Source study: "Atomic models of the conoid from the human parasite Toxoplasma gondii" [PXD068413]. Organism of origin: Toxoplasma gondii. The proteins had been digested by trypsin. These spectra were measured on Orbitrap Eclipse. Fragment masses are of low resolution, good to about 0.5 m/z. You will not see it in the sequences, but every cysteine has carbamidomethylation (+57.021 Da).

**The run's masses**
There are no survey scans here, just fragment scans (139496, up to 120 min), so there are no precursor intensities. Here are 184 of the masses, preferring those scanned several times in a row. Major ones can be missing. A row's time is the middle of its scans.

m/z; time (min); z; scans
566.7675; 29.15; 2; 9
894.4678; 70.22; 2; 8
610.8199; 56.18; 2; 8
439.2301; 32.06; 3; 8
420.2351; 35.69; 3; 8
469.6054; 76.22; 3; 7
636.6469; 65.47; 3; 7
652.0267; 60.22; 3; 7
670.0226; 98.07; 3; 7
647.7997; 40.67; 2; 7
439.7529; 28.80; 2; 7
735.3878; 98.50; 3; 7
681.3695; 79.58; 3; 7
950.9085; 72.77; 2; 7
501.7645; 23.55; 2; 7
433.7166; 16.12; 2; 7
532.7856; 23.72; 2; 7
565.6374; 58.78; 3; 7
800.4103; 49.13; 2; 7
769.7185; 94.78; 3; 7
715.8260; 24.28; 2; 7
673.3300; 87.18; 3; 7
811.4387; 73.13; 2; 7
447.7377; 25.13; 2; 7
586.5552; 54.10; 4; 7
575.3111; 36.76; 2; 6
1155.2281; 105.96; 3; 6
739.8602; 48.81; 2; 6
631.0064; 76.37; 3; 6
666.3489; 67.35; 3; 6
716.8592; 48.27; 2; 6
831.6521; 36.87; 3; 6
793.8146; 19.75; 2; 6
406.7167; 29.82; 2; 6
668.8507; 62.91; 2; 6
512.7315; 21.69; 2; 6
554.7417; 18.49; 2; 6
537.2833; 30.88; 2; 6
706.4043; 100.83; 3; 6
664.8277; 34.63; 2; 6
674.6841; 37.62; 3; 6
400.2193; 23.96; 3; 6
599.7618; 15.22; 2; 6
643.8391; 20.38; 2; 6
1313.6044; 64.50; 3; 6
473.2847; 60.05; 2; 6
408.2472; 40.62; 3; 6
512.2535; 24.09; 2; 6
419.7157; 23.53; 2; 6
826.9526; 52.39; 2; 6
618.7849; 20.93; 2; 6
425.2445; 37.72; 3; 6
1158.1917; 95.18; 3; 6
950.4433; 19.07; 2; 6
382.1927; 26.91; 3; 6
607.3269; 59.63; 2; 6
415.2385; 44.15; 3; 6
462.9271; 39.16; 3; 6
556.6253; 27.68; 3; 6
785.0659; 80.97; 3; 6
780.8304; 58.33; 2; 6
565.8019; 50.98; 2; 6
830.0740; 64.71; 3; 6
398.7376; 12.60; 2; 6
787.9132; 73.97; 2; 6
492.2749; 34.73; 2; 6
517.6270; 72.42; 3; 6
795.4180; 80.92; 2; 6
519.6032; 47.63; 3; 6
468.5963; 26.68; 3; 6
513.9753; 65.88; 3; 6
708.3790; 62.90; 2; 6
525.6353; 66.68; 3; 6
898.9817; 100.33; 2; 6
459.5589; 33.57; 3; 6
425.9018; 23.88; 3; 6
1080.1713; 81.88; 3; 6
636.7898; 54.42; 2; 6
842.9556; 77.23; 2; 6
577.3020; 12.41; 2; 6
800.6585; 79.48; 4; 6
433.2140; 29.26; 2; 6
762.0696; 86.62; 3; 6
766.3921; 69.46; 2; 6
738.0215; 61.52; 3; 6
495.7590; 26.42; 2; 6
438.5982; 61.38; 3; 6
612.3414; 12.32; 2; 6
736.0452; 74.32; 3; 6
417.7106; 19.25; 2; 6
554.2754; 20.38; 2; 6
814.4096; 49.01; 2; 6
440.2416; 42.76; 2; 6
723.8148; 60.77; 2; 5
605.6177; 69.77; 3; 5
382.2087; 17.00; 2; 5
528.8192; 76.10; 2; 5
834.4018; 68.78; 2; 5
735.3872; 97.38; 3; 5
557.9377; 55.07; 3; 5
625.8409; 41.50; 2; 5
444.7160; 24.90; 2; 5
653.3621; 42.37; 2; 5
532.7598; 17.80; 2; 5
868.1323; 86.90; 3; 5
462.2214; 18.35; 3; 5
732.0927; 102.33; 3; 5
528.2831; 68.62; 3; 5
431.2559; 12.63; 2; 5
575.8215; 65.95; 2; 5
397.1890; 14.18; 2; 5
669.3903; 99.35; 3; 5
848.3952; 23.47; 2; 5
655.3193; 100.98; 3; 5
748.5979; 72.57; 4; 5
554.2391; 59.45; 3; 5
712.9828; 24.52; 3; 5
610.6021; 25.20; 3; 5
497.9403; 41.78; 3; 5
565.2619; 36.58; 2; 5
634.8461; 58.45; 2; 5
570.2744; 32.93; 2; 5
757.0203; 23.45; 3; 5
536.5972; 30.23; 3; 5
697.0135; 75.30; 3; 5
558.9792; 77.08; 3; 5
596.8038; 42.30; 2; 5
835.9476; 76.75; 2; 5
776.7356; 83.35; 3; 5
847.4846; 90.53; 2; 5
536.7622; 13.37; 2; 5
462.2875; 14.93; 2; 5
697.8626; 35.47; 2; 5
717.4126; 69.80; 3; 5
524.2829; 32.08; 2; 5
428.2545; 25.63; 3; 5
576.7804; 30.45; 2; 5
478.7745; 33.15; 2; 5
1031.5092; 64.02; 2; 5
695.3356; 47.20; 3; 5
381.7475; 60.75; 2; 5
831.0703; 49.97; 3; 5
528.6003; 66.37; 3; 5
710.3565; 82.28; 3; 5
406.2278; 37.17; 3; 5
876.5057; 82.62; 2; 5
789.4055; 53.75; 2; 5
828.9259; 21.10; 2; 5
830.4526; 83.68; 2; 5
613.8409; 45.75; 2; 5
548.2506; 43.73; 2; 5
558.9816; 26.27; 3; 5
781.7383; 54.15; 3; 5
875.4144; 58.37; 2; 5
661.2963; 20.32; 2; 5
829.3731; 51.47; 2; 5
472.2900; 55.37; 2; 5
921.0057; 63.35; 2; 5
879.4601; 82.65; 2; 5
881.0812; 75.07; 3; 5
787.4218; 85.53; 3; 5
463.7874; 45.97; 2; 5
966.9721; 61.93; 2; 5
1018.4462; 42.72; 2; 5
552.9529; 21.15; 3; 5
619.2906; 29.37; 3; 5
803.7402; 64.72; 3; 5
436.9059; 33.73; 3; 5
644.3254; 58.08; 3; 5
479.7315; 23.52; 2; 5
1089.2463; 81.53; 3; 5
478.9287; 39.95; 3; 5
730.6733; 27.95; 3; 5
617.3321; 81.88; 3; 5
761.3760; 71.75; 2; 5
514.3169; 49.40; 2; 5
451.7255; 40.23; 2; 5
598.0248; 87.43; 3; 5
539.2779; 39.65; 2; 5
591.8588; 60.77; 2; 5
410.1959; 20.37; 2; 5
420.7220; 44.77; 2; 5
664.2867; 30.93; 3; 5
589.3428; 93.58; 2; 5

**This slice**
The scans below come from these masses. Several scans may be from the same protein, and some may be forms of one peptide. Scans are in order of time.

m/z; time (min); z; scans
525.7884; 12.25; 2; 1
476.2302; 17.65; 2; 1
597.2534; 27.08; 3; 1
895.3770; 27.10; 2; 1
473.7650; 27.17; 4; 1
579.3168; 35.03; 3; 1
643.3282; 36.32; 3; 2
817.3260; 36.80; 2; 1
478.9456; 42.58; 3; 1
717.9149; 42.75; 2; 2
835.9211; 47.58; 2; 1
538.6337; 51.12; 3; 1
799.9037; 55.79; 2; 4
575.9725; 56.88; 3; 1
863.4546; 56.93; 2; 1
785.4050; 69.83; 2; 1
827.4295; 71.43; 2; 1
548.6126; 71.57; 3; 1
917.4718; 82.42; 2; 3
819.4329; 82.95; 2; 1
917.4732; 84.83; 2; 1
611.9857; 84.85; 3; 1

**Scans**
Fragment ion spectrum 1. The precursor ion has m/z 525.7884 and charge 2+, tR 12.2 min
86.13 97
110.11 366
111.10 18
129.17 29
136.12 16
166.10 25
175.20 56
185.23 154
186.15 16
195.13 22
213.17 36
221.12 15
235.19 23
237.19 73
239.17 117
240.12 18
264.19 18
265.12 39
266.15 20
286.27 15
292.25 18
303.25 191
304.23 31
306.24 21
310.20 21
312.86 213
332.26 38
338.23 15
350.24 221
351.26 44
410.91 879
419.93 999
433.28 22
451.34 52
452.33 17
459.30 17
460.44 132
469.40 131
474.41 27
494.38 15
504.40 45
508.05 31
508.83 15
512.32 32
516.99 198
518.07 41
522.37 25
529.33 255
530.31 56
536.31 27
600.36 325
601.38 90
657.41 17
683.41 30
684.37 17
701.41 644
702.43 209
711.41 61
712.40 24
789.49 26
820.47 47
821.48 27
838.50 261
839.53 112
Peak assignments: 175.20 [y1 +R] | 303.25 [y2 +Q] | 529.33 [y4 +PE] | 600.36 [y5 +A] | 701.41 [y6 +T] | 838.50 [y7 +H] | 419.93 [y7^2] | 469.40 [y8^2 +V] | 213.17 [b2 +IV] | 350.24 [b3 +H] | 451.34 [b4 +T] | 522.37 [b5 +A] | 512.32 [y4-NH3] | 683.41 [y6-H2O] | 820.47 [y7-H2O] | 410.91 [y7-H2O^2] | 460.44 [y8-H2O^2] | 195.13 [b2-H2O] | 332.26 [b3-H2O] | 433.28 [b4-H2O] | 504.40 [b5-H2O] | 185.23 [a2] | 516.99 [p-H2O^2] | 110.11 [imm H] | 452.33 [b4 13C] | 530.31 [y4 13C] | 702.43 [y6 13C] | 839.53 [y7 13C]
Candidates, best first:
1. IVHTAPEQR | 0.99
Protein: Uncharacterized protein (TGRH88_042670, A0A7J6K1T3)

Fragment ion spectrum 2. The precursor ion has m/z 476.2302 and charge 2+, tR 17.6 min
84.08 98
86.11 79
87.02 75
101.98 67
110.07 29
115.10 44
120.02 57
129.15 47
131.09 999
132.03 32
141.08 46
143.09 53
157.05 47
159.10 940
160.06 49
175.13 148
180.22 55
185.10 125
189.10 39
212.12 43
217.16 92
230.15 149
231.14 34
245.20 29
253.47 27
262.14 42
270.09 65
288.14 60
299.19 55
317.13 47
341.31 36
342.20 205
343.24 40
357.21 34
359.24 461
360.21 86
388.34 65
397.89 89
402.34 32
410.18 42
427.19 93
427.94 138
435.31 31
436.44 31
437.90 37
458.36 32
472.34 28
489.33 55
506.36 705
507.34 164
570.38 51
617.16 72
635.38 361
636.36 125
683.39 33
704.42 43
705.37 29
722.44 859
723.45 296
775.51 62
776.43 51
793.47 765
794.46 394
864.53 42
Peak assignments: 175.13 [y1 +R] | 262.14 [y2 +S] | 359.24 [y3 +P] | 506.36 [y4 +F] | 635.38 [y5 +E] | 722.44 [y6 +S] | 793.47 [y7 +A] | 864.53 [y8 +A] | 159.10 [b2 +SA] | 230.15 [b3 +A] | 317.13 [b4 +S] | 341.31 [y3-H2O] | 342.20 [y3-NH3] | 489.33 [y4-NH3] | 704.42 [y6-H2O] | 775.51 [y7-H2O] | 141.08 [b2-H2O] | 212.12 [b3-H2O] | 299.19 [b4-H2O] | 131.09 [a2] | 360.21 [y3 13C] | 507.34 [y4 13C] | 636.36 [y5 13C] | 723.45 [y6 13C] | 794.46 [y7 13C]
Candidates, best first:
1. SAASEFPSR | 0.99
Protein: Uncharacterized protein (TGRH88_042670, A0A7J6K1T3)

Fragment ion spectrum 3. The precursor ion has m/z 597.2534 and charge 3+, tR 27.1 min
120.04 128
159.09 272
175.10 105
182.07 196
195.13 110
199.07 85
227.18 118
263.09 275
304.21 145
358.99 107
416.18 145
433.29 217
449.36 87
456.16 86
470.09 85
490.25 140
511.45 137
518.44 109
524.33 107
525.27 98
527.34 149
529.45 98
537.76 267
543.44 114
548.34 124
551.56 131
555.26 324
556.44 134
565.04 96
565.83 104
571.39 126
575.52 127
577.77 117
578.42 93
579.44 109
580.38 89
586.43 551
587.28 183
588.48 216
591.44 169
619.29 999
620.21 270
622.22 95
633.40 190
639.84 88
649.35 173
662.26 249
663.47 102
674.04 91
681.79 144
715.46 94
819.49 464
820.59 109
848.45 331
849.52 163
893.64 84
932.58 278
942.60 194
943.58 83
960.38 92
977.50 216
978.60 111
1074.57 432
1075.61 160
Peak assignments: 175.10 [y1 +R] | 433.29 [y3 +EE] | 548.34 [y4 +D] | 662.26 [y5 +N] | 848.45 [y6 +W] | 977.50 [y7 +E] | 1074.57 [y8 +P] | 537.76 [y8^2] | 586.43 [y9^2 +P] | 490.25 [b4] | 619.29 [b5 +E] | 942.60 [b8 +PPE] | 565.04 [b9^2 +W] | 304.21 [y2 or b2] | 159.09 [imm W] | 620.21 [b5 13C] | 849.52 [y6 13C] | 943.58 [b8 13C] | 978.60 [y7 13C] | 1075.61 [y8 13C]
Candidates, best first:
1. RM[Oxidation]DAEPPEWNDEER | 0.99
Protein: Uncharacterized protein (TGRH88_042670, A0A7J6K1T3)

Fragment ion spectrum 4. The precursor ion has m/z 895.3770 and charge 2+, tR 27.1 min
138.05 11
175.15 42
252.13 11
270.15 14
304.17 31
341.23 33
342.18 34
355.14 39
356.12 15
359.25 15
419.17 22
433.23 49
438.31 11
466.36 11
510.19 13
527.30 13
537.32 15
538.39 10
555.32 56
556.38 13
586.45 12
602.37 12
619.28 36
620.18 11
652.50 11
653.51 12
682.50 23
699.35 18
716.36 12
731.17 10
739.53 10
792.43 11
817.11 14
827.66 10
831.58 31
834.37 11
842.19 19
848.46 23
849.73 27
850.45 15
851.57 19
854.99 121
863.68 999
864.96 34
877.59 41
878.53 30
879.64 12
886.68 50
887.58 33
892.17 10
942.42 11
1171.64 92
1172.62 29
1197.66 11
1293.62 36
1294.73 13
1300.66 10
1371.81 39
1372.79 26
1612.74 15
The same neutral mass as scan 3, at another charge and at about the same time. The peaks in common include that scan's b5, b8, y1, y3 and y6.
Peak assignments: 175.15 [y1 +R] | 433.23 [y3 +EE] | 848.46 [y6 +WND] | 1171.64 [y9 +PPE] | 1371.81 [y11 +AE] | 419.17 [b3 +RM[Oxidation]D] | 619.28 [b5 +AE] | 942.42 [b8 +PPE] | 699.35 [b6-NH3] | 620.18 [b5 13C] | 1172.62 [y9 13C] | 1372.79 [y11 13C]
Candidates, best first:
1. RM[Oxidation]DAEPPEWNDEER | 0.99
Protein: Uncharacterized protein (TGRH88_042670, A0A7J6K1T3)

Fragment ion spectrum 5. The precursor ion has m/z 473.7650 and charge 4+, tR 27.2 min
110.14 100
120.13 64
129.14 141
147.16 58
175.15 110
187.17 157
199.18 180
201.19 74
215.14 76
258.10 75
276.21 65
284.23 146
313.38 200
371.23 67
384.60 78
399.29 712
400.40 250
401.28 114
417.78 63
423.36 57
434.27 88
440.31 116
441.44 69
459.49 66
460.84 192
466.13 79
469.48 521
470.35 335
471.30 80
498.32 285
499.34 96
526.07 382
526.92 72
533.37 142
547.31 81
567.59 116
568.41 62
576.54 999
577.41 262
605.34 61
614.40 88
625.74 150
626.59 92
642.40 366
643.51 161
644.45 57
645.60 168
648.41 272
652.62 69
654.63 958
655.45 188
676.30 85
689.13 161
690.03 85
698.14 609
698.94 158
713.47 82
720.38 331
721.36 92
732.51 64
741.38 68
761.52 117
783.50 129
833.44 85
Peak assignments: 175.15 [y1 +R] | 440.31 [y4 +PAP] | 526.07 [y9^2] | 576.54 [y10^2 +T] | 417.78 [y11^3 +V] | 654.63 [y12^2 +G] | 698.14 [y13^2 +S] | 399.29 [b4] | 498.32 [b5 +V] | 642.40 [b7 +SG] | 741.38 [b8 +V] | 423.36 [y4-NH3] | 783.50 [y7-NH3] | 129.14 [a1] | 614.40 [a7] | 713.47 [a8] | 110.14 [imm H] | 120.13 [imm F] | 400.40 [b4 13C] | 499.34 [b5 13C] | 643.51 [b7 13C]
Candidates, best first:
1. RGANVSGVTLHGFRPAPR | 0.99
Protein: Uncharacterized protein (TGRH88_042670, A0A7J6K1T3)

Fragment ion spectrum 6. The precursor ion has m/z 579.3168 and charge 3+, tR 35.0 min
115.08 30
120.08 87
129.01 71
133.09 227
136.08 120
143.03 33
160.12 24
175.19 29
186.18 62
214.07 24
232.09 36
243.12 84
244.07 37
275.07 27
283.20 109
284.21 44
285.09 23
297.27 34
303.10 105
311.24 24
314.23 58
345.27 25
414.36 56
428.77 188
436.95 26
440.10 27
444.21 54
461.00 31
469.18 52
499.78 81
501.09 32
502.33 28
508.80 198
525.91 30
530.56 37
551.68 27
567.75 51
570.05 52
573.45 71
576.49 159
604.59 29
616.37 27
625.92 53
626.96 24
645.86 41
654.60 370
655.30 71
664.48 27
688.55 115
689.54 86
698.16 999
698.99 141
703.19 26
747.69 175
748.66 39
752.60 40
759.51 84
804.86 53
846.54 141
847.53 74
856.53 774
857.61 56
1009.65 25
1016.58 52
Compared with scan 5, this peptide measures about 156.10 Da lighter. The peaks in common include scan 5's y1, y4, y9^2, y10^2, y12^2 and y13^2. Shifted by that mass: that scan's b4 to 243.12 (b3 here).
Peak assignments: 175.19 [y1 +R] | 440.10 [y4 +PAP] | 525.91 [y9^2] | 576.49 [y10^2 +T] | 625.92 [y11^2 +V] | 654.60 [y12^2 +G] | 698.16 [y13^2 +S] | 747.69 [y14^2 +V] | 129.01 [b2 +GA] | 243.12 [b3 +N] | 688.55 [b14-H2O^2] | 120.08 [imm F]
Candidates, best first:
1. GANVSGVTLHGFRPAPR | 0.99
Protein: Uncharacterized protein (TGRH88_042670, A0A7J6K1T3)

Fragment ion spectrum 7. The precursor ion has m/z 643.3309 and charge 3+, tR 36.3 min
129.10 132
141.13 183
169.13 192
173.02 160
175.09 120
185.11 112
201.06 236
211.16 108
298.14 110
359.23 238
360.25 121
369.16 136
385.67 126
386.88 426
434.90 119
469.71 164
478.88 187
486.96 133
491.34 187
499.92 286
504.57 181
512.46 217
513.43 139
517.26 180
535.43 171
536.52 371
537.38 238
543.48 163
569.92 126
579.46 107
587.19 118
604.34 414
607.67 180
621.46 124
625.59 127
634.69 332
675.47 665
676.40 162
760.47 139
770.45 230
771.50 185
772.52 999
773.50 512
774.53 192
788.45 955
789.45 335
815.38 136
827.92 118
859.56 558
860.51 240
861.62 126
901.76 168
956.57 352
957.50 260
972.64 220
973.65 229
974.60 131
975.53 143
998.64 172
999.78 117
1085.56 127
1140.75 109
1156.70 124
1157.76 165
Peak assignments: 175.09 [y1 +R] | 491.34 [y5] | 675.47 [y7 +AL] | 772.52 [y8 +P] | 386.88 [y8^2] | 859.56 [y9 +S] | 972.64 [y10 +L] | 486.96 [y10^2] | 1140.75 [y12 +PA] | 517.26 [b5] | 788.45 [b8 +SPS] | 956.57 [b10 +PA] | 478.88 [b10^2] | 535.43 [b11^2 +L] | 1156.70 [b12 +S] | 770.45 [b8-H2O] | 569.92 [b12-H2O^2] | 760.47 [a8] | 604.34 [b6 or y6] | 676.40 [y7 13C] | 773.50 [y8 13C] | 789.45 [b8 13C] | 860.51 [y9 13C] | 957.50 [b10 13C]
Candidates, best first:
1. TRGSDSPSPALSPALSSAAR | 0.99
Protein: Uncharacterized protein (TGRH88_042670, A0A7J6K1T3)

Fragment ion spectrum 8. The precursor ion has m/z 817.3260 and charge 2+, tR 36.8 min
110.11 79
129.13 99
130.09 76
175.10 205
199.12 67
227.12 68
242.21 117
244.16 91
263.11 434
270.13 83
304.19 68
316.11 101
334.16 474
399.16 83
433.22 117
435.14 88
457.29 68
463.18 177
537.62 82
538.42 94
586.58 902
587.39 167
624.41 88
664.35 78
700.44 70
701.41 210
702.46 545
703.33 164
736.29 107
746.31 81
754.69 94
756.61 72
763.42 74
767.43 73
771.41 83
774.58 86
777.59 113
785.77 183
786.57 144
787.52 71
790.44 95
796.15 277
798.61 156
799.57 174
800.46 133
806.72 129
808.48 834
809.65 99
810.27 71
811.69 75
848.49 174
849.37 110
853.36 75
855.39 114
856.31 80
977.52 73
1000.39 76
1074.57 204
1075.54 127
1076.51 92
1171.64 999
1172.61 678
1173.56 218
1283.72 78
Compared with scan 3, this peptide measures about 156.10 Da lighter. Shared peaks include that scan's y1, y3, y6, y7, y8 and y9^2. Shifted by that mass: that scan's b4 to 334.16 (b3 here), b5 to 463.18 (b4 here).
Peak assignments: 175.10 [y1 +R] | 304.19 [y2 +E] | 433.22 [y3 +E] | 848.49 [y6 +WND] | 977.52 [y7 +E] | 1074.57 [y8 +P] | 1171.64 [y9 +P] | 586.58 [y9^2] | 263.11 [b2 +M[Oxidation]D] | 334.16 [b3 +A] | 463.18 [b4 +E] | 1283.72 [y10-NH3] | 316.11 [b3-H2O] | 435.14 [a4] | 808.48 [p-H2O^2] | 849.37 [y6 13C] | 1075.54 [y8 13C] | 1172.61 [y9 13C]
Candidates, best first:
1. M[Oxidation]DAEPPEWNDEER | 0.99
Protein: Uncharacterized protein (TGRH88_042670, A0A7J6K1T3)

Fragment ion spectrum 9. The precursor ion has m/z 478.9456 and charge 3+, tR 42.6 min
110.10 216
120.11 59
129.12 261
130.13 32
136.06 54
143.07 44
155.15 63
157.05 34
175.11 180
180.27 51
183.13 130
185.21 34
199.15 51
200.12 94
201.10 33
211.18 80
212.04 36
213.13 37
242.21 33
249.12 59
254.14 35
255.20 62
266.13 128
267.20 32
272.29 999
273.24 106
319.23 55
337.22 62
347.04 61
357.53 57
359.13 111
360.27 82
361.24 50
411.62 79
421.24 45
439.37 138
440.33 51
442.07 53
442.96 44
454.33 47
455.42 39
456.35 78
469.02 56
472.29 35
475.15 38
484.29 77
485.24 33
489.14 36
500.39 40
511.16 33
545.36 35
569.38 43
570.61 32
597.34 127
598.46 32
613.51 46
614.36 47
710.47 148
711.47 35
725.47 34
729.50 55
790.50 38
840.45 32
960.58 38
Peak assignments: 175.11 [y1 +R] | 272.29 [y2 +P] | 500.39 [y4 +ID] | 613.51 [y5 +L] | 710.47 [y6 +P] | 266.13 [b2 +HQ] | 337.22 [b3 +A] | 484.29 [b4 +F] | 597.34 [b5 +L] | 725.47 [b6 +K] | 255.20 [y2-NH3] | 249.12 [b2-NH3] | 319.23 [b3-H2O] | 110.10 [imm H] | 120.11 [imm F] | 485.24 [b4 13C] | 598.46 [b5 13C] | 711.47 [y6 13C]
Candidates, best first:
1. HQAFLKPLIDPR | 0.99
Protein: Uncharacterized protein (TGRH88_042670, A0A7J6K1T3)

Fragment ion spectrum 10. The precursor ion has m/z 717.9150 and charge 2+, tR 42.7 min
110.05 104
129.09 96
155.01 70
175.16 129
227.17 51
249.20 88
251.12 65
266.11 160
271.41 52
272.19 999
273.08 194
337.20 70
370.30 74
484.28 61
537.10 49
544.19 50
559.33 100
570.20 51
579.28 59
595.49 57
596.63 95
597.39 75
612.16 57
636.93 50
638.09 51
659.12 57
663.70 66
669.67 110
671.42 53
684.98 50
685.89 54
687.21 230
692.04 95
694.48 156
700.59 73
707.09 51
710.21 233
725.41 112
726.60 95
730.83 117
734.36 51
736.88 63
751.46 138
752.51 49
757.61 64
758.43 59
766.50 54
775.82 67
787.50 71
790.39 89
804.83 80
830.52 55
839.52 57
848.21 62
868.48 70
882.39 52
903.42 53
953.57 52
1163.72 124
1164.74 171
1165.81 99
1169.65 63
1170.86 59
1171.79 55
The same neutral mass as scan 9, in a different charge state and at about the same time. Recurring here: that scan's b2, b3, b4, b6, y1 and y2.
Peak assignments: 175.16 [y1 +R] | 272.19 [y2 +P] | 1169.65 [y10] | 266.11 [b2 +HQ] | 337.20 [b3 +A] | 484.28 [b4 +F] | 725.41 [b6 +LK] | 1163.72 [b10] | 249.20 [b2-NH3] | 579.28 [b5-H2O]
Candidates, best first:
1. HQAFLKPLIDPR | 0.99
Protein: Uncharacterized protein (TGRH88_042670, A0A7J6K1T3)

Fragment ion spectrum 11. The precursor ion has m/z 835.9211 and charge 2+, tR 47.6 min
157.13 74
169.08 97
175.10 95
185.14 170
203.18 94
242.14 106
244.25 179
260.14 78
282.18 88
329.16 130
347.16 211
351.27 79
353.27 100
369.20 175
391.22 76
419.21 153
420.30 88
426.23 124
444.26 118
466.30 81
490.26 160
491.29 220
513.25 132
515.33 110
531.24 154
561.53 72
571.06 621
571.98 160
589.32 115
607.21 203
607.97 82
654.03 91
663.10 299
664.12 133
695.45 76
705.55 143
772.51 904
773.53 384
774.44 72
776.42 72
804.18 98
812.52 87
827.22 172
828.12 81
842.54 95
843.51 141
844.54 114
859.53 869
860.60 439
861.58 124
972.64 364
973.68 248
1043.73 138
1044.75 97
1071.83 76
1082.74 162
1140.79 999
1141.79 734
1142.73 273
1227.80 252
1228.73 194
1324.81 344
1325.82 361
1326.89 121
Compared with scan 7, this peptide measures about 257.14 Da lighter. The peaks in common include that scan's y1, y5, y8, y9, y10 and y12. Moved by the same mass: scan 7's b5 to 260.14 (b3 here), b8 to 531.24 (b6 here).
Peak assignments: 175.10 [y1 +R] | 491.29 [y5] | 772.51 [y8 +PAL] | 859.53 [y9 +S] | 972.64 [y10 +L] | 1043.73 [y11 +A] | 1140.79 [y12 +P] | 571.06 [y12^2] | 1227.80 [y13 +S] | 1324.81 [y14 +P] | 663.10 [y14^2] | 260.14 [b3 +GSD] | 347.16 [b4 +S] | 444.26 [b5 +P] | 531.24 [b6 +S] | 812.52 [b9 +PAL] | 157.13 [y1-H2O] | 842.54 [y9-NH3] | 242.14 [b3-H2O] | 329.16 [b4-H2O] | 426.23 [b5-H2O] | 513.25 [b6-H2O] | 827.22 [p-H2O^2] | 773.53 [y8 13C] | 860.60 [y9 13C] | 973.68 [y10 13C] | 1044.75 [y11 13C] | 1141.79 [y12 13C] | 1228.73 [y13 13C]
Candidates, best first:
1. GSDSPSPALSPALSSAAR | 0.99
Protein: Uncharacterized protein (TGRH88_042670, A0A7J6K1T3)

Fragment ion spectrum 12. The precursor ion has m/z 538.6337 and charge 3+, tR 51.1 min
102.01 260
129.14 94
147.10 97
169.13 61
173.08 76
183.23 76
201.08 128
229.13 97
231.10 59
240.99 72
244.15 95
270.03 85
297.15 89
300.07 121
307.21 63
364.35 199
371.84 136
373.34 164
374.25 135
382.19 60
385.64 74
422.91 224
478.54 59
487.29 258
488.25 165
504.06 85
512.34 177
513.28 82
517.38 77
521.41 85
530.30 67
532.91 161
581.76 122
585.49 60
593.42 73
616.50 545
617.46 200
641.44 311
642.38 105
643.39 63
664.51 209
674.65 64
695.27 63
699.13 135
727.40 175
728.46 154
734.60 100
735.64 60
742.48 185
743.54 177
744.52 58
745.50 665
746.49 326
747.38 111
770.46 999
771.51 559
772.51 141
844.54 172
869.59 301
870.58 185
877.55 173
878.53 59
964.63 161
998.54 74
Peak assignments: 147.10 [y1 +K] | 745.50 [y6] | 373.34 [y6^2] | 844.54 [y7 +V] | 422.91 [y7^2] | 512.34 [b4] | 641.44 [b5 +E] | 770.46 [b6 +E] | 385.64 [b6^2] | 869.59 [b7 +V] | 998.54 [b8 +E] | 699.13 [b11^2 +ELR] | 734.60 [b12^2 +A] | 129.14 [y1-H2O] | 364.35 [y6-H2O^2] | 487.29 [y8^2 or y4] | 616.50 [y5 or y10^2] | 532.91 [p-H2O^3] | 513.28 [b4 13C] | 642.38 [b5 13C] | 746.49 [y6 13C] | 771.51 [b6 13C] | 870.58 [b7 13C]
Candidates, best first:
1. LRLEEEVEELRAK | 0.99
Protein: Uncharacterized protein (TGRH88_042670, A0A7J6K1T3)

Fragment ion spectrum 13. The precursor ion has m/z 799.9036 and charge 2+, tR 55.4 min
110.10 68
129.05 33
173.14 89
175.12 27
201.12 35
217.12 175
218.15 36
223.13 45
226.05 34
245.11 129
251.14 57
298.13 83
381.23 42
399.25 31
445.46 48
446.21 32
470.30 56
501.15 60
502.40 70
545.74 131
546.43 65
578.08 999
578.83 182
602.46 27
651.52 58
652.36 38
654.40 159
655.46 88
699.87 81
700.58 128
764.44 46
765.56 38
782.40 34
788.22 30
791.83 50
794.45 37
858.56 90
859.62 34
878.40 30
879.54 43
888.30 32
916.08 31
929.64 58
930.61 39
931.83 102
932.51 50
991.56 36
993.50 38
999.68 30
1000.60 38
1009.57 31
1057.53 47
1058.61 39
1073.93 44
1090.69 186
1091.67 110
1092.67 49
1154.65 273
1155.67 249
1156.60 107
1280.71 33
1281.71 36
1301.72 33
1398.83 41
Peak assignments: 175.12 [y1 +R] | 470.30 [y4 +PTP] | 654.40 [y6 +PS] | 858.56 [y8 +GM[Oxidation]] | 929.64 [y9 +A] | 1000.60 [y10 +A] | 1057.53 [y11 +G] | 1154.65 [y12 +P] | 578.08 [y12^2] | 1301.72 [y13 +F] | 651.52 [y13^2] | 1398.83 [y14 +P] | 699.87 [y14^2] | 201.12 [b2 +SL] | 298.13 [b3 +P] | 445.46 [b4 +F] | 173.14 [a2] | 655.46 [y6 13C] | 859.62 [y8 13C] | 930.61 [y9 13C] | 1058.61 [y11 13C] | 1155.67 [y12 13C]
Candidates, best first:
1. SLPFPGAAGM[Oxidation]PSPTPR | 0.99
Protein: Uncharacterized protein (TGRH88_042670, A0A7J6K1T3)

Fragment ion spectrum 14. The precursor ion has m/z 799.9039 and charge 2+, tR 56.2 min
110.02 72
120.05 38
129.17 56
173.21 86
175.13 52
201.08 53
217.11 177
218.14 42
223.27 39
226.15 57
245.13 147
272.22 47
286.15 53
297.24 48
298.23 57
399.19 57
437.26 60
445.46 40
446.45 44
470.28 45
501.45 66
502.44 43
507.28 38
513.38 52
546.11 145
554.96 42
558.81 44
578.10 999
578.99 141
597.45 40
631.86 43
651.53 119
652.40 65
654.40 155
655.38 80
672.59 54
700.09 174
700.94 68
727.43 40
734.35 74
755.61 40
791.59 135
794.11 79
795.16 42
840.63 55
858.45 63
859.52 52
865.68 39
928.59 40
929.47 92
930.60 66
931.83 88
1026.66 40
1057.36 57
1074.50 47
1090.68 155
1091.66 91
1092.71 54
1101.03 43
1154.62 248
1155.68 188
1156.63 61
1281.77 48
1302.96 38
Same precursor as scan 13. Shared peaks include scan 13's y4, y6, y8, y9, y12, y12^2, y13^2 and y14^2.
Peak assignments: 175.13 [y1 +R] | 272.22 [y2 +P] | 470.28 [y4 +PT] | 654.40 [y6 +PS] | 858.45 [y8 +GM[Oxidation]] | 929.47 [y9 +A] | 1154.62 [y12 +PGA] | 578.10 [y12^2] | 651.53 [y13^2 +F] | 700.09 [y14^2 +P] | 201.08 [b2 +SL] | 298.23 [b3 +P] | 445.46 [b4 +F] | 173.21 [a2] | 120.05 [imm F] | 655.38 [y6 13C] | 930.60 [y9 13C] | 1155.68 [y12 13C]
Candidates, best first:
1. SLPFPGAAGM[Oxidation]PSPTPR | 0.99
Protein: Uncharacterized protein (TGRH88_042670, A0A7J6K1T3)

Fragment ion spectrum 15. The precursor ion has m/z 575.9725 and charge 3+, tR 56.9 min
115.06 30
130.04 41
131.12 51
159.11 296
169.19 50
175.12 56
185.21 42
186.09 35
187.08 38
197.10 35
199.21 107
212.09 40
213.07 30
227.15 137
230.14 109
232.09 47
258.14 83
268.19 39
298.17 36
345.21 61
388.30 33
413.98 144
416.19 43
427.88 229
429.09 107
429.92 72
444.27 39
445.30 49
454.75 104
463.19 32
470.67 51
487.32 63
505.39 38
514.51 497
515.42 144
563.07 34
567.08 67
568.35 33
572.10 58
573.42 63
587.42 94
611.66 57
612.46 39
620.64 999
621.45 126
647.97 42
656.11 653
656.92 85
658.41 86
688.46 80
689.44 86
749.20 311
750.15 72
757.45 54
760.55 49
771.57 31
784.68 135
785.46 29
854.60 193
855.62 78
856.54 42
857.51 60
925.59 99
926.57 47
Peak assignments: 175.12 [y1 +R] | 514.51 [y10^2] | 656.11 [y13^2 +APD] | 749.20 [y14^2 +W] | 784.68 [y15^2 +A] | 230.14 [b3 +SAA] | 416.19 [b4 +W] | 568.35 [y5-H2O] | 212.09 [b3-H2O] | 689.44 [b15-H2O^2] | 131.12 [a2] | 620.64 [y12^2 or b13^2]
Candidates, best first:
1. SAAWAPDSPLGSVGVRR | 0.99
Protein: Uncharacterized protein (TGRH88_042670, A0A7J6K1T3)

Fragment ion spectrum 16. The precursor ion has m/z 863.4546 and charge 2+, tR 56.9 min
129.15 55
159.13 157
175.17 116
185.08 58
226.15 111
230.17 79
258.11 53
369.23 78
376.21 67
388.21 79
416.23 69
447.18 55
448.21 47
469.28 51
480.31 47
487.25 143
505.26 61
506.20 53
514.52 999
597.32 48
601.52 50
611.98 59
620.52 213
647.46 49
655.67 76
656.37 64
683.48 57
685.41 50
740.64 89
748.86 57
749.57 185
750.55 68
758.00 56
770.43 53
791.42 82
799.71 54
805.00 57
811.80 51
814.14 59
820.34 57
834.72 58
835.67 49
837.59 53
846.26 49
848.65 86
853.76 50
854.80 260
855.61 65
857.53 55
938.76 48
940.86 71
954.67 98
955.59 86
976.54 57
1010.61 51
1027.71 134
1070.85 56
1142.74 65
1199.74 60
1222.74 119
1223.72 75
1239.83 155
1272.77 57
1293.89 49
Same neutral mass as scan 15, in a different charge state and at about the same time. Recurring here: that scan's b3, b4, y1 and y10^2.
Peak assignments: 175.17 [y1 +R] | 1027.71 [y10] | 514.52 [y10^2] | 1142.74 [y11 +D] | 1239.83 [y12 +P] | 620.52 [y12^2] | 230.17 [b3 +SAA] | 416.23 [b4 +W] | 487.25 [b5 +A] | 1010.61 [y10-NH3] | 1222.74 [y12-NH3] | 469.28 [b5-H2O] | 388.21 [a4] | 854.80 [p-H2O^2] | 1223.72 [y12-NH3 13C]
Candidates, best first:
1. SAAWAPDSPLGSVGVRR | 0.99
Protein: Uncharacterized protein (TGRH88_042670, A0A7J6K1T3)

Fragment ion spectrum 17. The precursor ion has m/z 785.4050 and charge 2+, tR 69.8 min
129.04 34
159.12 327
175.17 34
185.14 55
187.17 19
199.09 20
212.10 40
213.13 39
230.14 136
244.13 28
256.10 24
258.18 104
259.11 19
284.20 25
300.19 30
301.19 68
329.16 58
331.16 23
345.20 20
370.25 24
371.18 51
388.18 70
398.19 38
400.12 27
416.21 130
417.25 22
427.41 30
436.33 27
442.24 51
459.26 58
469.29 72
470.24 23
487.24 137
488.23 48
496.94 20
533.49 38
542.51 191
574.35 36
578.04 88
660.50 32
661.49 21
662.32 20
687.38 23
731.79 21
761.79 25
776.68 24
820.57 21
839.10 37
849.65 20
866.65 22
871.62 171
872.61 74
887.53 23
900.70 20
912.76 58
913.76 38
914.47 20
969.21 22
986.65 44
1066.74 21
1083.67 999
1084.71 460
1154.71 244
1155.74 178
Relative to scan 16, this peptide measures about 156.10 Da lighter. Shared peaks include that scan's b3, b4, b5 and y1. Moved by the same mass, divided by the ion's charge: that scan's y10 to 871.62 (y9 here), y10^2 to 436.33 (y9^2 here), y11 to 986.65 (y10 here), y12 to 1083.67 (y11 here), y12^2 to 542.51 (y11^2 here).
Peak assignments: 175.17 [y1 +R] | 331.16 [y3 +GV] | 574.35 [y6 +GSV] | 687.38 [y7 +L] | 871.62 [y9 +SP] | 436.33 [y9^2] | 986.65 [y10 +D] | 1083.67 [y11 +P] | 542.51 [y11^2] | 1154.71 [y12 +A] | 578.04 [y12^2] | 230.14 [b3 +SAA] | 416.21 [b4 +W] | 487.24 [b5 +A] | 212.10 [b3-H2O] | 398.19 [b4-H2O] | 469.29 [b5-H2O] | 388.18 [a4] | 459.26 [a5] | 417.25 [b4 13C] | 488.23 [b5 13C] | 872.61 [y9 13C] | 1084.71 [y11 13C] | 1155.74 [y12 13C]
Candidates, best first:
1. SAAWAPDSPLGSVGVR | 0.99
Protein: Uncharacterized protein (TGRH88_042670, A0A7J6K1T3)

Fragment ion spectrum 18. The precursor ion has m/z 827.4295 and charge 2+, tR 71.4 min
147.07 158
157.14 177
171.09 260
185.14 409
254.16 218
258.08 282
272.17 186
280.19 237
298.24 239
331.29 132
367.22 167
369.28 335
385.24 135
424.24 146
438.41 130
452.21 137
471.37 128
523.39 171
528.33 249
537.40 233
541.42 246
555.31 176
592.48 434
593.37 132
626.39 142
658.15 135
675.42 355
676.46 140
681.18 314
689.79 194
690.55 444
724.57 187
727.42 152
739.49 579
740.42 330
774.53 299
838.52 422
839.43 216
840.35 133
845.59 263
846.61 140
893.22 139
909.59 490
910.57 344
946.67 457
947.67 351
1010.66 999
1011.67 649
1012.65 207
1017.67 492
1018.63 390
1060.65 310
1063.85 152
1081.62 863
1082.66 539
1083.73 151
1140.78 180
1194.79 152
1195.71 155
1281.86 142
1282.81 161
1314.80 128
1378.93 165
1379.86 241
Peak assignments: 147.07 [y1 +K] | 331.29 [y3 +AI] | 592.48 [y6 +GGM[Oxidation]] | 739.49 [y7 +F] | 838.52 [y8 +V] | 909.59 [y9 +A] | 1010.66 [y10 +T] | 1081.62 [y11 +A] | 541.42 [y11^2] | 1194.79 [y12 +L] | 1281.86 [y13 +S] | 1378.93 [y14 +P] | 171.09 [b2-H2O] | 555.31 [b6-H2O] | 626.39 [b7-H2O] | 727.42 [b8-H2O] | 593.37 [y6 13C] | 740.42 [y7 13C] | 839.43 [y8 13C] | 910.57 [y9 13C] | 1011.67 [y10 13C] | 1082.66 [y11 13C]
Candidates, best first:
1. STSPSLATAVFGGM[Oxidation]AIK | 0.99
Protein: Uncharacterized protein (TGRH88_042670, A0A7J6K1T3)

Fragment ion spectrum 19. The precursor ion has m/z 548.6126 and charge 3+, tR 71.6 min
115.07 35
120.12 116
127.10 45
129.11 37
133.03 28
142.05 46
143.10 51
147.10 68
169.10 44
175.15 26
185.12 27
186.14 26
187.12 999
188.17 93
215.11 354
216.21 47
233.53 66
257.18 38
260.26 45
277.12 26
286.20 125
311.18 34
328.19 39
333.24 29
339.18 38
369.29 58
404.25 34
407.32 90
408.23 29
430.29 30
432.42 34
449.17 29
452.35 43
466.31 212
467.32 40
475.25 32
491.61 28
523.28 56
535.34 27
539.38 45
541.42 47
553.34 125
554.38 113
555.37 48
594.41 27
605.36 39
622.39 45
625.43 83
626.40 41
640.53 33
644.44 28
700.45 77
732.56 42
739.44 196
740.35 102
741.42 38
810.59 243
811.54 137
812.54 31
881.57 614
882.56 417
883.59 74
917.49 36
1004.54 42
Peak assignments: 175.15 [y1 +R] | 369.29 [y3 +PP] | 185.12 [y3^2] | 466.31 [y4 +P] | 553.34 [y5 +S] | 700.45 [y6 +F] | 917.49 [y8 +GC] | 1004.54 [y9 +S] | 644.44 [y12^2 +LAV] | 187.12 [b2 +EG] | 541.42 [b6] | 640.53 [b7 +V] | 535.34 [y5-H2O] | 169.10 [b2-H2O] | 339.18 [b4-H2O] | 452.35 [b5-H2O] | 523.28 [b6-H2O] | 622.39 [b7-H2O] | 120.12 [imm F] | 467.32 [y4 13C]
Candidates, best first:
1. EGGLLAVSGCFSPPPR | 0.99
Protein: Uncharacterized protein (TGRH88_042670, A0A7J6K1T3)

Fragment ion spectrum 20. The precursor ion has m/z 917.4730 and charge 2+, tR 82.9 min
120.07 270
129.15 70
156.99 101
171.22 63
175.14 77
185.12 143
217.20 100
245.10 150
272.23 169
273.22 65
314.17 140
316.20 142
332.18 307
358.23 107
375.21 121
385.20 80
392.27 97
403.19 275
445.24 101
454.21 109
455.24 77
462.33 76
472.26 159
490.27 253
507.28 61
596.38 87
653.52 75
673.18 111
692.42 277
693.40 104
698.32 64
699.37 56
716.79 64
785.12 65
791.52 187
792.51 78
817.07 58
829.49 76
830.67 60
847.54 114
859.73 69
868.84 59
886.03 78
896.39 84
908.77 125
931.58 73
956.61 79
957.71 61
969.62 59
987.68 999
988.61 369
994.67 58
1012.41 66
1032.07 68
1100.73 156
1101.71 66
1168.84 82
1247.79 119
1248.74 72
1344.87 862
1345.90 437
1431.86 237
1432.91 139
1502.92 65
Peak assignments: 392.27 [y4] | 507.28 [y5 +D] | 692.42 [y7 +GQ] | 791.52 [y8 +V] | 987.68 [y10 +PV] | 1100.73 [y11 +L] | 1247.79 [y12 +F] | 1344.87 [y13 +P] | 673.18 [y13^2] | 1431.86 [y14 +S] | 716.79 [y14^2] | 1502.92 [y15 +A] | 185.12 [b2 +SP] | 332.18 [b3 +F] | 403.19 [b4 +A] | 490.27 [b5 +S] | 847.54 [b8 +PFL] | 129.15 [y1-H2O] | 969.62 [y10-H2O] | 314.17 [b3-H2O] | 385.20 [b4-H2O] | 472.26 [b5-H2O] | 829.49 [b8-H2O] | 156.99 [a2] | 462.33 [a5] | 375.21 [a4 or y4-NH3] | 908.77 [p-H2O^2] | 120.07 [imm F] | 693.40 [y7 13C] | 792.51 [y8 13C] | 988.61 [y10 13C] | 1101.71 [y11 13C] | 1248.74 [y12 13C] | 1345.90 [y13 13C] | 1432.91 [y14 13C]
Candidates, best first:
1. SPFASPFLPVVGQDGSTK | 0.99
Protein: Uncharacterized protein (TGRH88_042670, A0A7J6K1T3)

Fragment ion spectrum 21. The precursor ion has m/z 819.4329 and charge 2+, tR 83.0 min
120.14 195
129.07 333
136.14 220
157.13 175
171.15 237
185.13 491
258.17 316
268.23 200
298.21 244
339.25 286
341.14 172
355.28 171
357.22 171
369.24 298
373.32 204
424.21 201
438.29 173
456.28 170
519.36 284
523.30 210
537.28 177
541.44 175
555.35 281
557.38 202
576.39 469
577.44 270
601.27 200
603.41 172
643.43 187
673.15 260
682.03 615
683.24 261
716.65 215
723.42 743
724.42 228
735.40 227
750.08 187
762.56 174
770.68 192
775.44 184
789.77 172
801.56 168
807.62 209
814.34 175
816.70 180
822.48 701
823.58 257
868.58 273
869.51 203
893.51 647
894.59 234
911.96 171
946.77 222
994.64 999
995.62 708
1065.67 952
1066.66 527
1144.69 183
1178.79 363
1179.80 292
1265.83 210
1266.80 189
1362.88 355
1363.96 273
Compared with scan 18, the neutral mass is about 15.99 Da lighter. Shifted by that mass: that scan's y6 to 576.39, y7 to 723.42, y8 to 822.48, y9 to 893.51, y10 to 994.64.
Peak assignments: 519.36 [y5] | 576.39 [y6 +G] | 723.42 [y7 +F] | 822.48 [y8 +V] | 893.51 [y9 +A] | 994.64 [y10 +T] | 1065.67 [y11 +A] | 1178.79 [y12 +L] | 1265.83 [y13 +S] | 1362.88 [y14 +P] | 682.03 [y14^2] | 373.32 [b4] | 129.07 [y1-H2O] | 171.15 [b2-H2O] | 258.17 [b3-H2O] | 355.28 [b4-H2O] | 555.35 [b6-H2O] | 120.14 [imm F] | 724.42 [y7 13C] | 823.58 [y8 13C] | 894.59 [y9 13C] | 995.62 [y10 13C] | 1066.66 [y11 13C] | 1179.80 [y12 13C] | 1266.80 [y13 13C] | 1363.96 [y14 13C]
Candidates, best first:
1. STSPSLATAVFGGMAIK | 0.99
Protein: Uncharacterized protein (TGRH88_042670, A0A7J6K1T3)

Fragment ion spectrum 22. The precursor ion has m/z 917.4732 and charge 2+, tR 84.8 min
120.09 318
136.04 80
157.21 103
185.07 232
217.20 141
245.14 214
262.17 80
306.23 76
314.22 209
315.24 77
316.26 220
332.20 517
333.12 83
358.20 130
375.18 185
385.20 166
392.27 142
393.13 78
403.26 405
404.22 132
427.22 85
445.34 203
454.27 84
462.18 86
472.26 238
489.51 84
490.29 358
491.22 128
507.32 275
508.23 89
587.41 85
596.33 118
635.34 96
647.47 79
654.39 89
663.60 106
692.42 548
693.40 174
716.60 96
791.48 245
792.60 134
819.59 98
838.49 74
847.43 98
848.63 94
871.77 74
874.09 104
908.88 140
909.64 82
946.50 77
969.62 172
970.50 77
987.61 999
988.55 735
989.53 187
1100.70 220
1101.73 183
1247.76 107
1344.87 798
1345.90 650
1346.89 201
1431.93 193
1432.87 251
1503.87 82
The same precursor as scan 20, but 2 min later. Recurring here: scan 20's y7, y8, y10, y11, y12, y13, y14 and y14^2.
Peak assignments: 392.27 [y4] | 507.32 [y5 +D] | 635.34 [y6 +Q] | 692.42 [y7 +G] | 791.48 [y8 +V] | 987.61 [y10 +PV] | 1100.70 [y11 +L] | 1247.76 [y12 +F] | 1344.87 [y13 +P] | 1431.93 [y14 +S] | 716.60 [y14^2] | 874.09 [y17^2 +PFA] | 185.07 [b2 +SP] | 332.20 [b3 +F] | 403.26 [b4 +A] | 490.29 [b5 +S] | 587.41 [b6 +P] | 847.43 [b8 +FL] | 969.62 [y10-H2O] | 314.22 [b3-H2O] | 385.20 [b4-H2O] | 472.26 [b5-H2O] | 157.21 [a2] | 819.59 [a8] | 375.18 [y4-NH3 or a4] | 908.88 [p-H2O^2] | 120.09 [imm F] | 404.22 [b4 13C] | 491.22 [b5 13C] | 508.23 [y5 13C] | 693.40 [y7 13C] | 792.60 [y8 13C] | 988.55 [y10 13C] | 1101.73 [y11 13C] | 1345.90 [y13 13C]
Candidates, best first:
1. SPFASPFLPVVGQDGSTK | 0.99
Protein: Uncharacterized protein (TGRH88_042670, A0A7J6K1T3)

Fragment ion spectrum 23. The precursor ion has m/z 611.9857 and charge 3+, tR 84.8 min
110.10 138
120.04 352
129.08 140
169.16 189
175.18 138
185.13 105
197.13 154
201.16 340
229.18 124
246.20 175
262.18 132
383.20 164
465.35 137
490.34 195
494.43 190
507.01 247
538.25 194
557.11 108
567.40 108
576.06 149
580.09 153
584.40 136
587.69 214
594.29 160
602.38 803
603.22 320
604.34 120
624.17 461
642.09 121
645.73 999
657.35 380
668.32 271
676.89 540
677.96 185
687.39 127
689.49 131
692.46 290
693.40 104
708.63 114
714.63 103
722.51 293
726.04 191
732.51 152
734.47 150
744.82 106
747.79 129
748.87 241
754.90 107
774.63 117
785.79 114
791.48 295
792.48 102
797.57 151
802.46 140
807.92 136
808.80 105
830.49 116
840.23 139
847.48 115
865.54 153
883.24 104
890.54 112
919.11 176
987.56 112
Same neutral mass as scan 22, at another charge and at about the same time. The peaks in common include scan 22's b2, b5, b8, y7, y8 and y10.
Peak assignments: 692.46 [y7] | 791.48 [y8 +V] | 890.54 [y9 +V] | 987.56 [y10 +P] | 494.43 [y10^2] | 624.17 [y12^2 +FL] | 185.13 [b2 +SP] | 490.34 [b5 +FAS] | 734.47 [b7 +PF] | 847.48 [b8 +L] | 120.04 [imm F] | 693.40 [y7 13C] | 792.48 [y8 13C]
Candidates, best first:
1. SPFASPFLPVVGQDGSTK | 0.99
Protein: Uncharacterized protein (TGRH88_042670, A0A7J6K1T3)

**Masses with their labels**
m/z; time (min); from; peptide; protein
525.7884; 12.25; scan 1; IVHTAPEQR; Uncharacterized protein (A0A7J6K1T3)
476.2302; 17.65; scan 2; SAASEFPSR; Uncharacterized protein (A0A7J6K1T3)
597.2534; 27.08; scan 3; RM[Oxidation]DAEPPEWNDEER; Uncharacterized protein (A0A7J6K1T3)
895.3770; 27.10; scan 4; RM[Oxidation]DAEPPEWNDEER; Uncharacterized protein (A0A7J6K1T3)
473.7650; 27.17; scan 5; RGANVSGVTLHGFRPAPR; Uncharacterized protein (A0A7J6K1T3)
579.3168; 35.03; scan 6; GANVSGVTLHGFRPAPR; Uncharacterized protein (A0A7J6K1T3)
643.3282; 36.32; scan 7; TRGSDSPSPALSPALSSAAR; Uncharacterized protein (A0A7J6K1T3)
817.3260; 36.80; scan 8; M[Oxidation]DAEPPEWNDEER; Uncharacterized protein (A0A7J6K1T3)
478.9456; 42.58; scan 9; HQAFLKPLIDPR; Uncharacterized protein (A0A7J6K1T3)
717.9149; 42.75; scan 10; HQAFLKPLIDPR; Uncharacterized protein (A0A7J6K1T3)
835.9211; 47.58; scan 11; GSDSPSPALSPALSSAAR; Uncharacterized protein (A0A7J6K1T3)
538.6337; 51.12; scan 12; LRLEEEVEELRAK; Uncharacterized protein (A0A7J6K1T3)
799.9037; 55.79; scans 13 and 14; SLPFPGAAGM[Oxidation]PSPTPR; Uncharacterized protein (A0A7J6K1T3)
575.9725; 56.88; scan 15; SAAWAPDSPLGSVGVRR; Uncharacterized protein (A0A7J6K1T3)
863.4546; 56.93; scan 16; SAAWAPDSPLGSVGVRR; Uncharacterized protein (A0A7J6K1T3)
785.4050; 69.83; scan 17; SAAWAPDSPLGSVGVR; Uncharacterized protein (A0A7J6K1T3)
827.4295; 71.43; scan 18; STSPSLATAVFGGM[Oxidation]AIK; Uncharacterized protein (A0A7J6K1T3)
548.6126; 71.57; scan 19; EGGLLAVSGCFSPPPR; Uncharacterized protein (A0A7J6K1T3)
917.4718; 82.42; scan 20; SPFASPFLPVVGQDGSTK; Uncharacterized protein (A0A7J6K1T3)
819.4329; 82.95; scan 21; STSPSLATAVFGGMAIK; Uncharacterized protein (A0A7J6K1T3)
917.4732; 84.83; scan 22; SPFASPFLPVVGQDGSTK; Uncharacterized protein (A0A7J6K1T3)
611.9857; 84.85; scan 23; SPFASPFLPVVGQDGSTK; Uncharacterized protein (A0A7J6K1T3)

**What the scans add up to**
- Scans 1, 2, 3, 4, 5, 6, 7, 8, 9, 10, 11, 12, 13, 14, 15, 16, 17, 18, 19, 20, 21, 22 and 23: 16 peptides of Uncharacterized protein (TGRH88_042670, A0A7J6K1T3). These scans cover residues 499-510, 537-563, 567-609, 618-670, 684-700, 703-716 and 725-737 of its 2191 residues.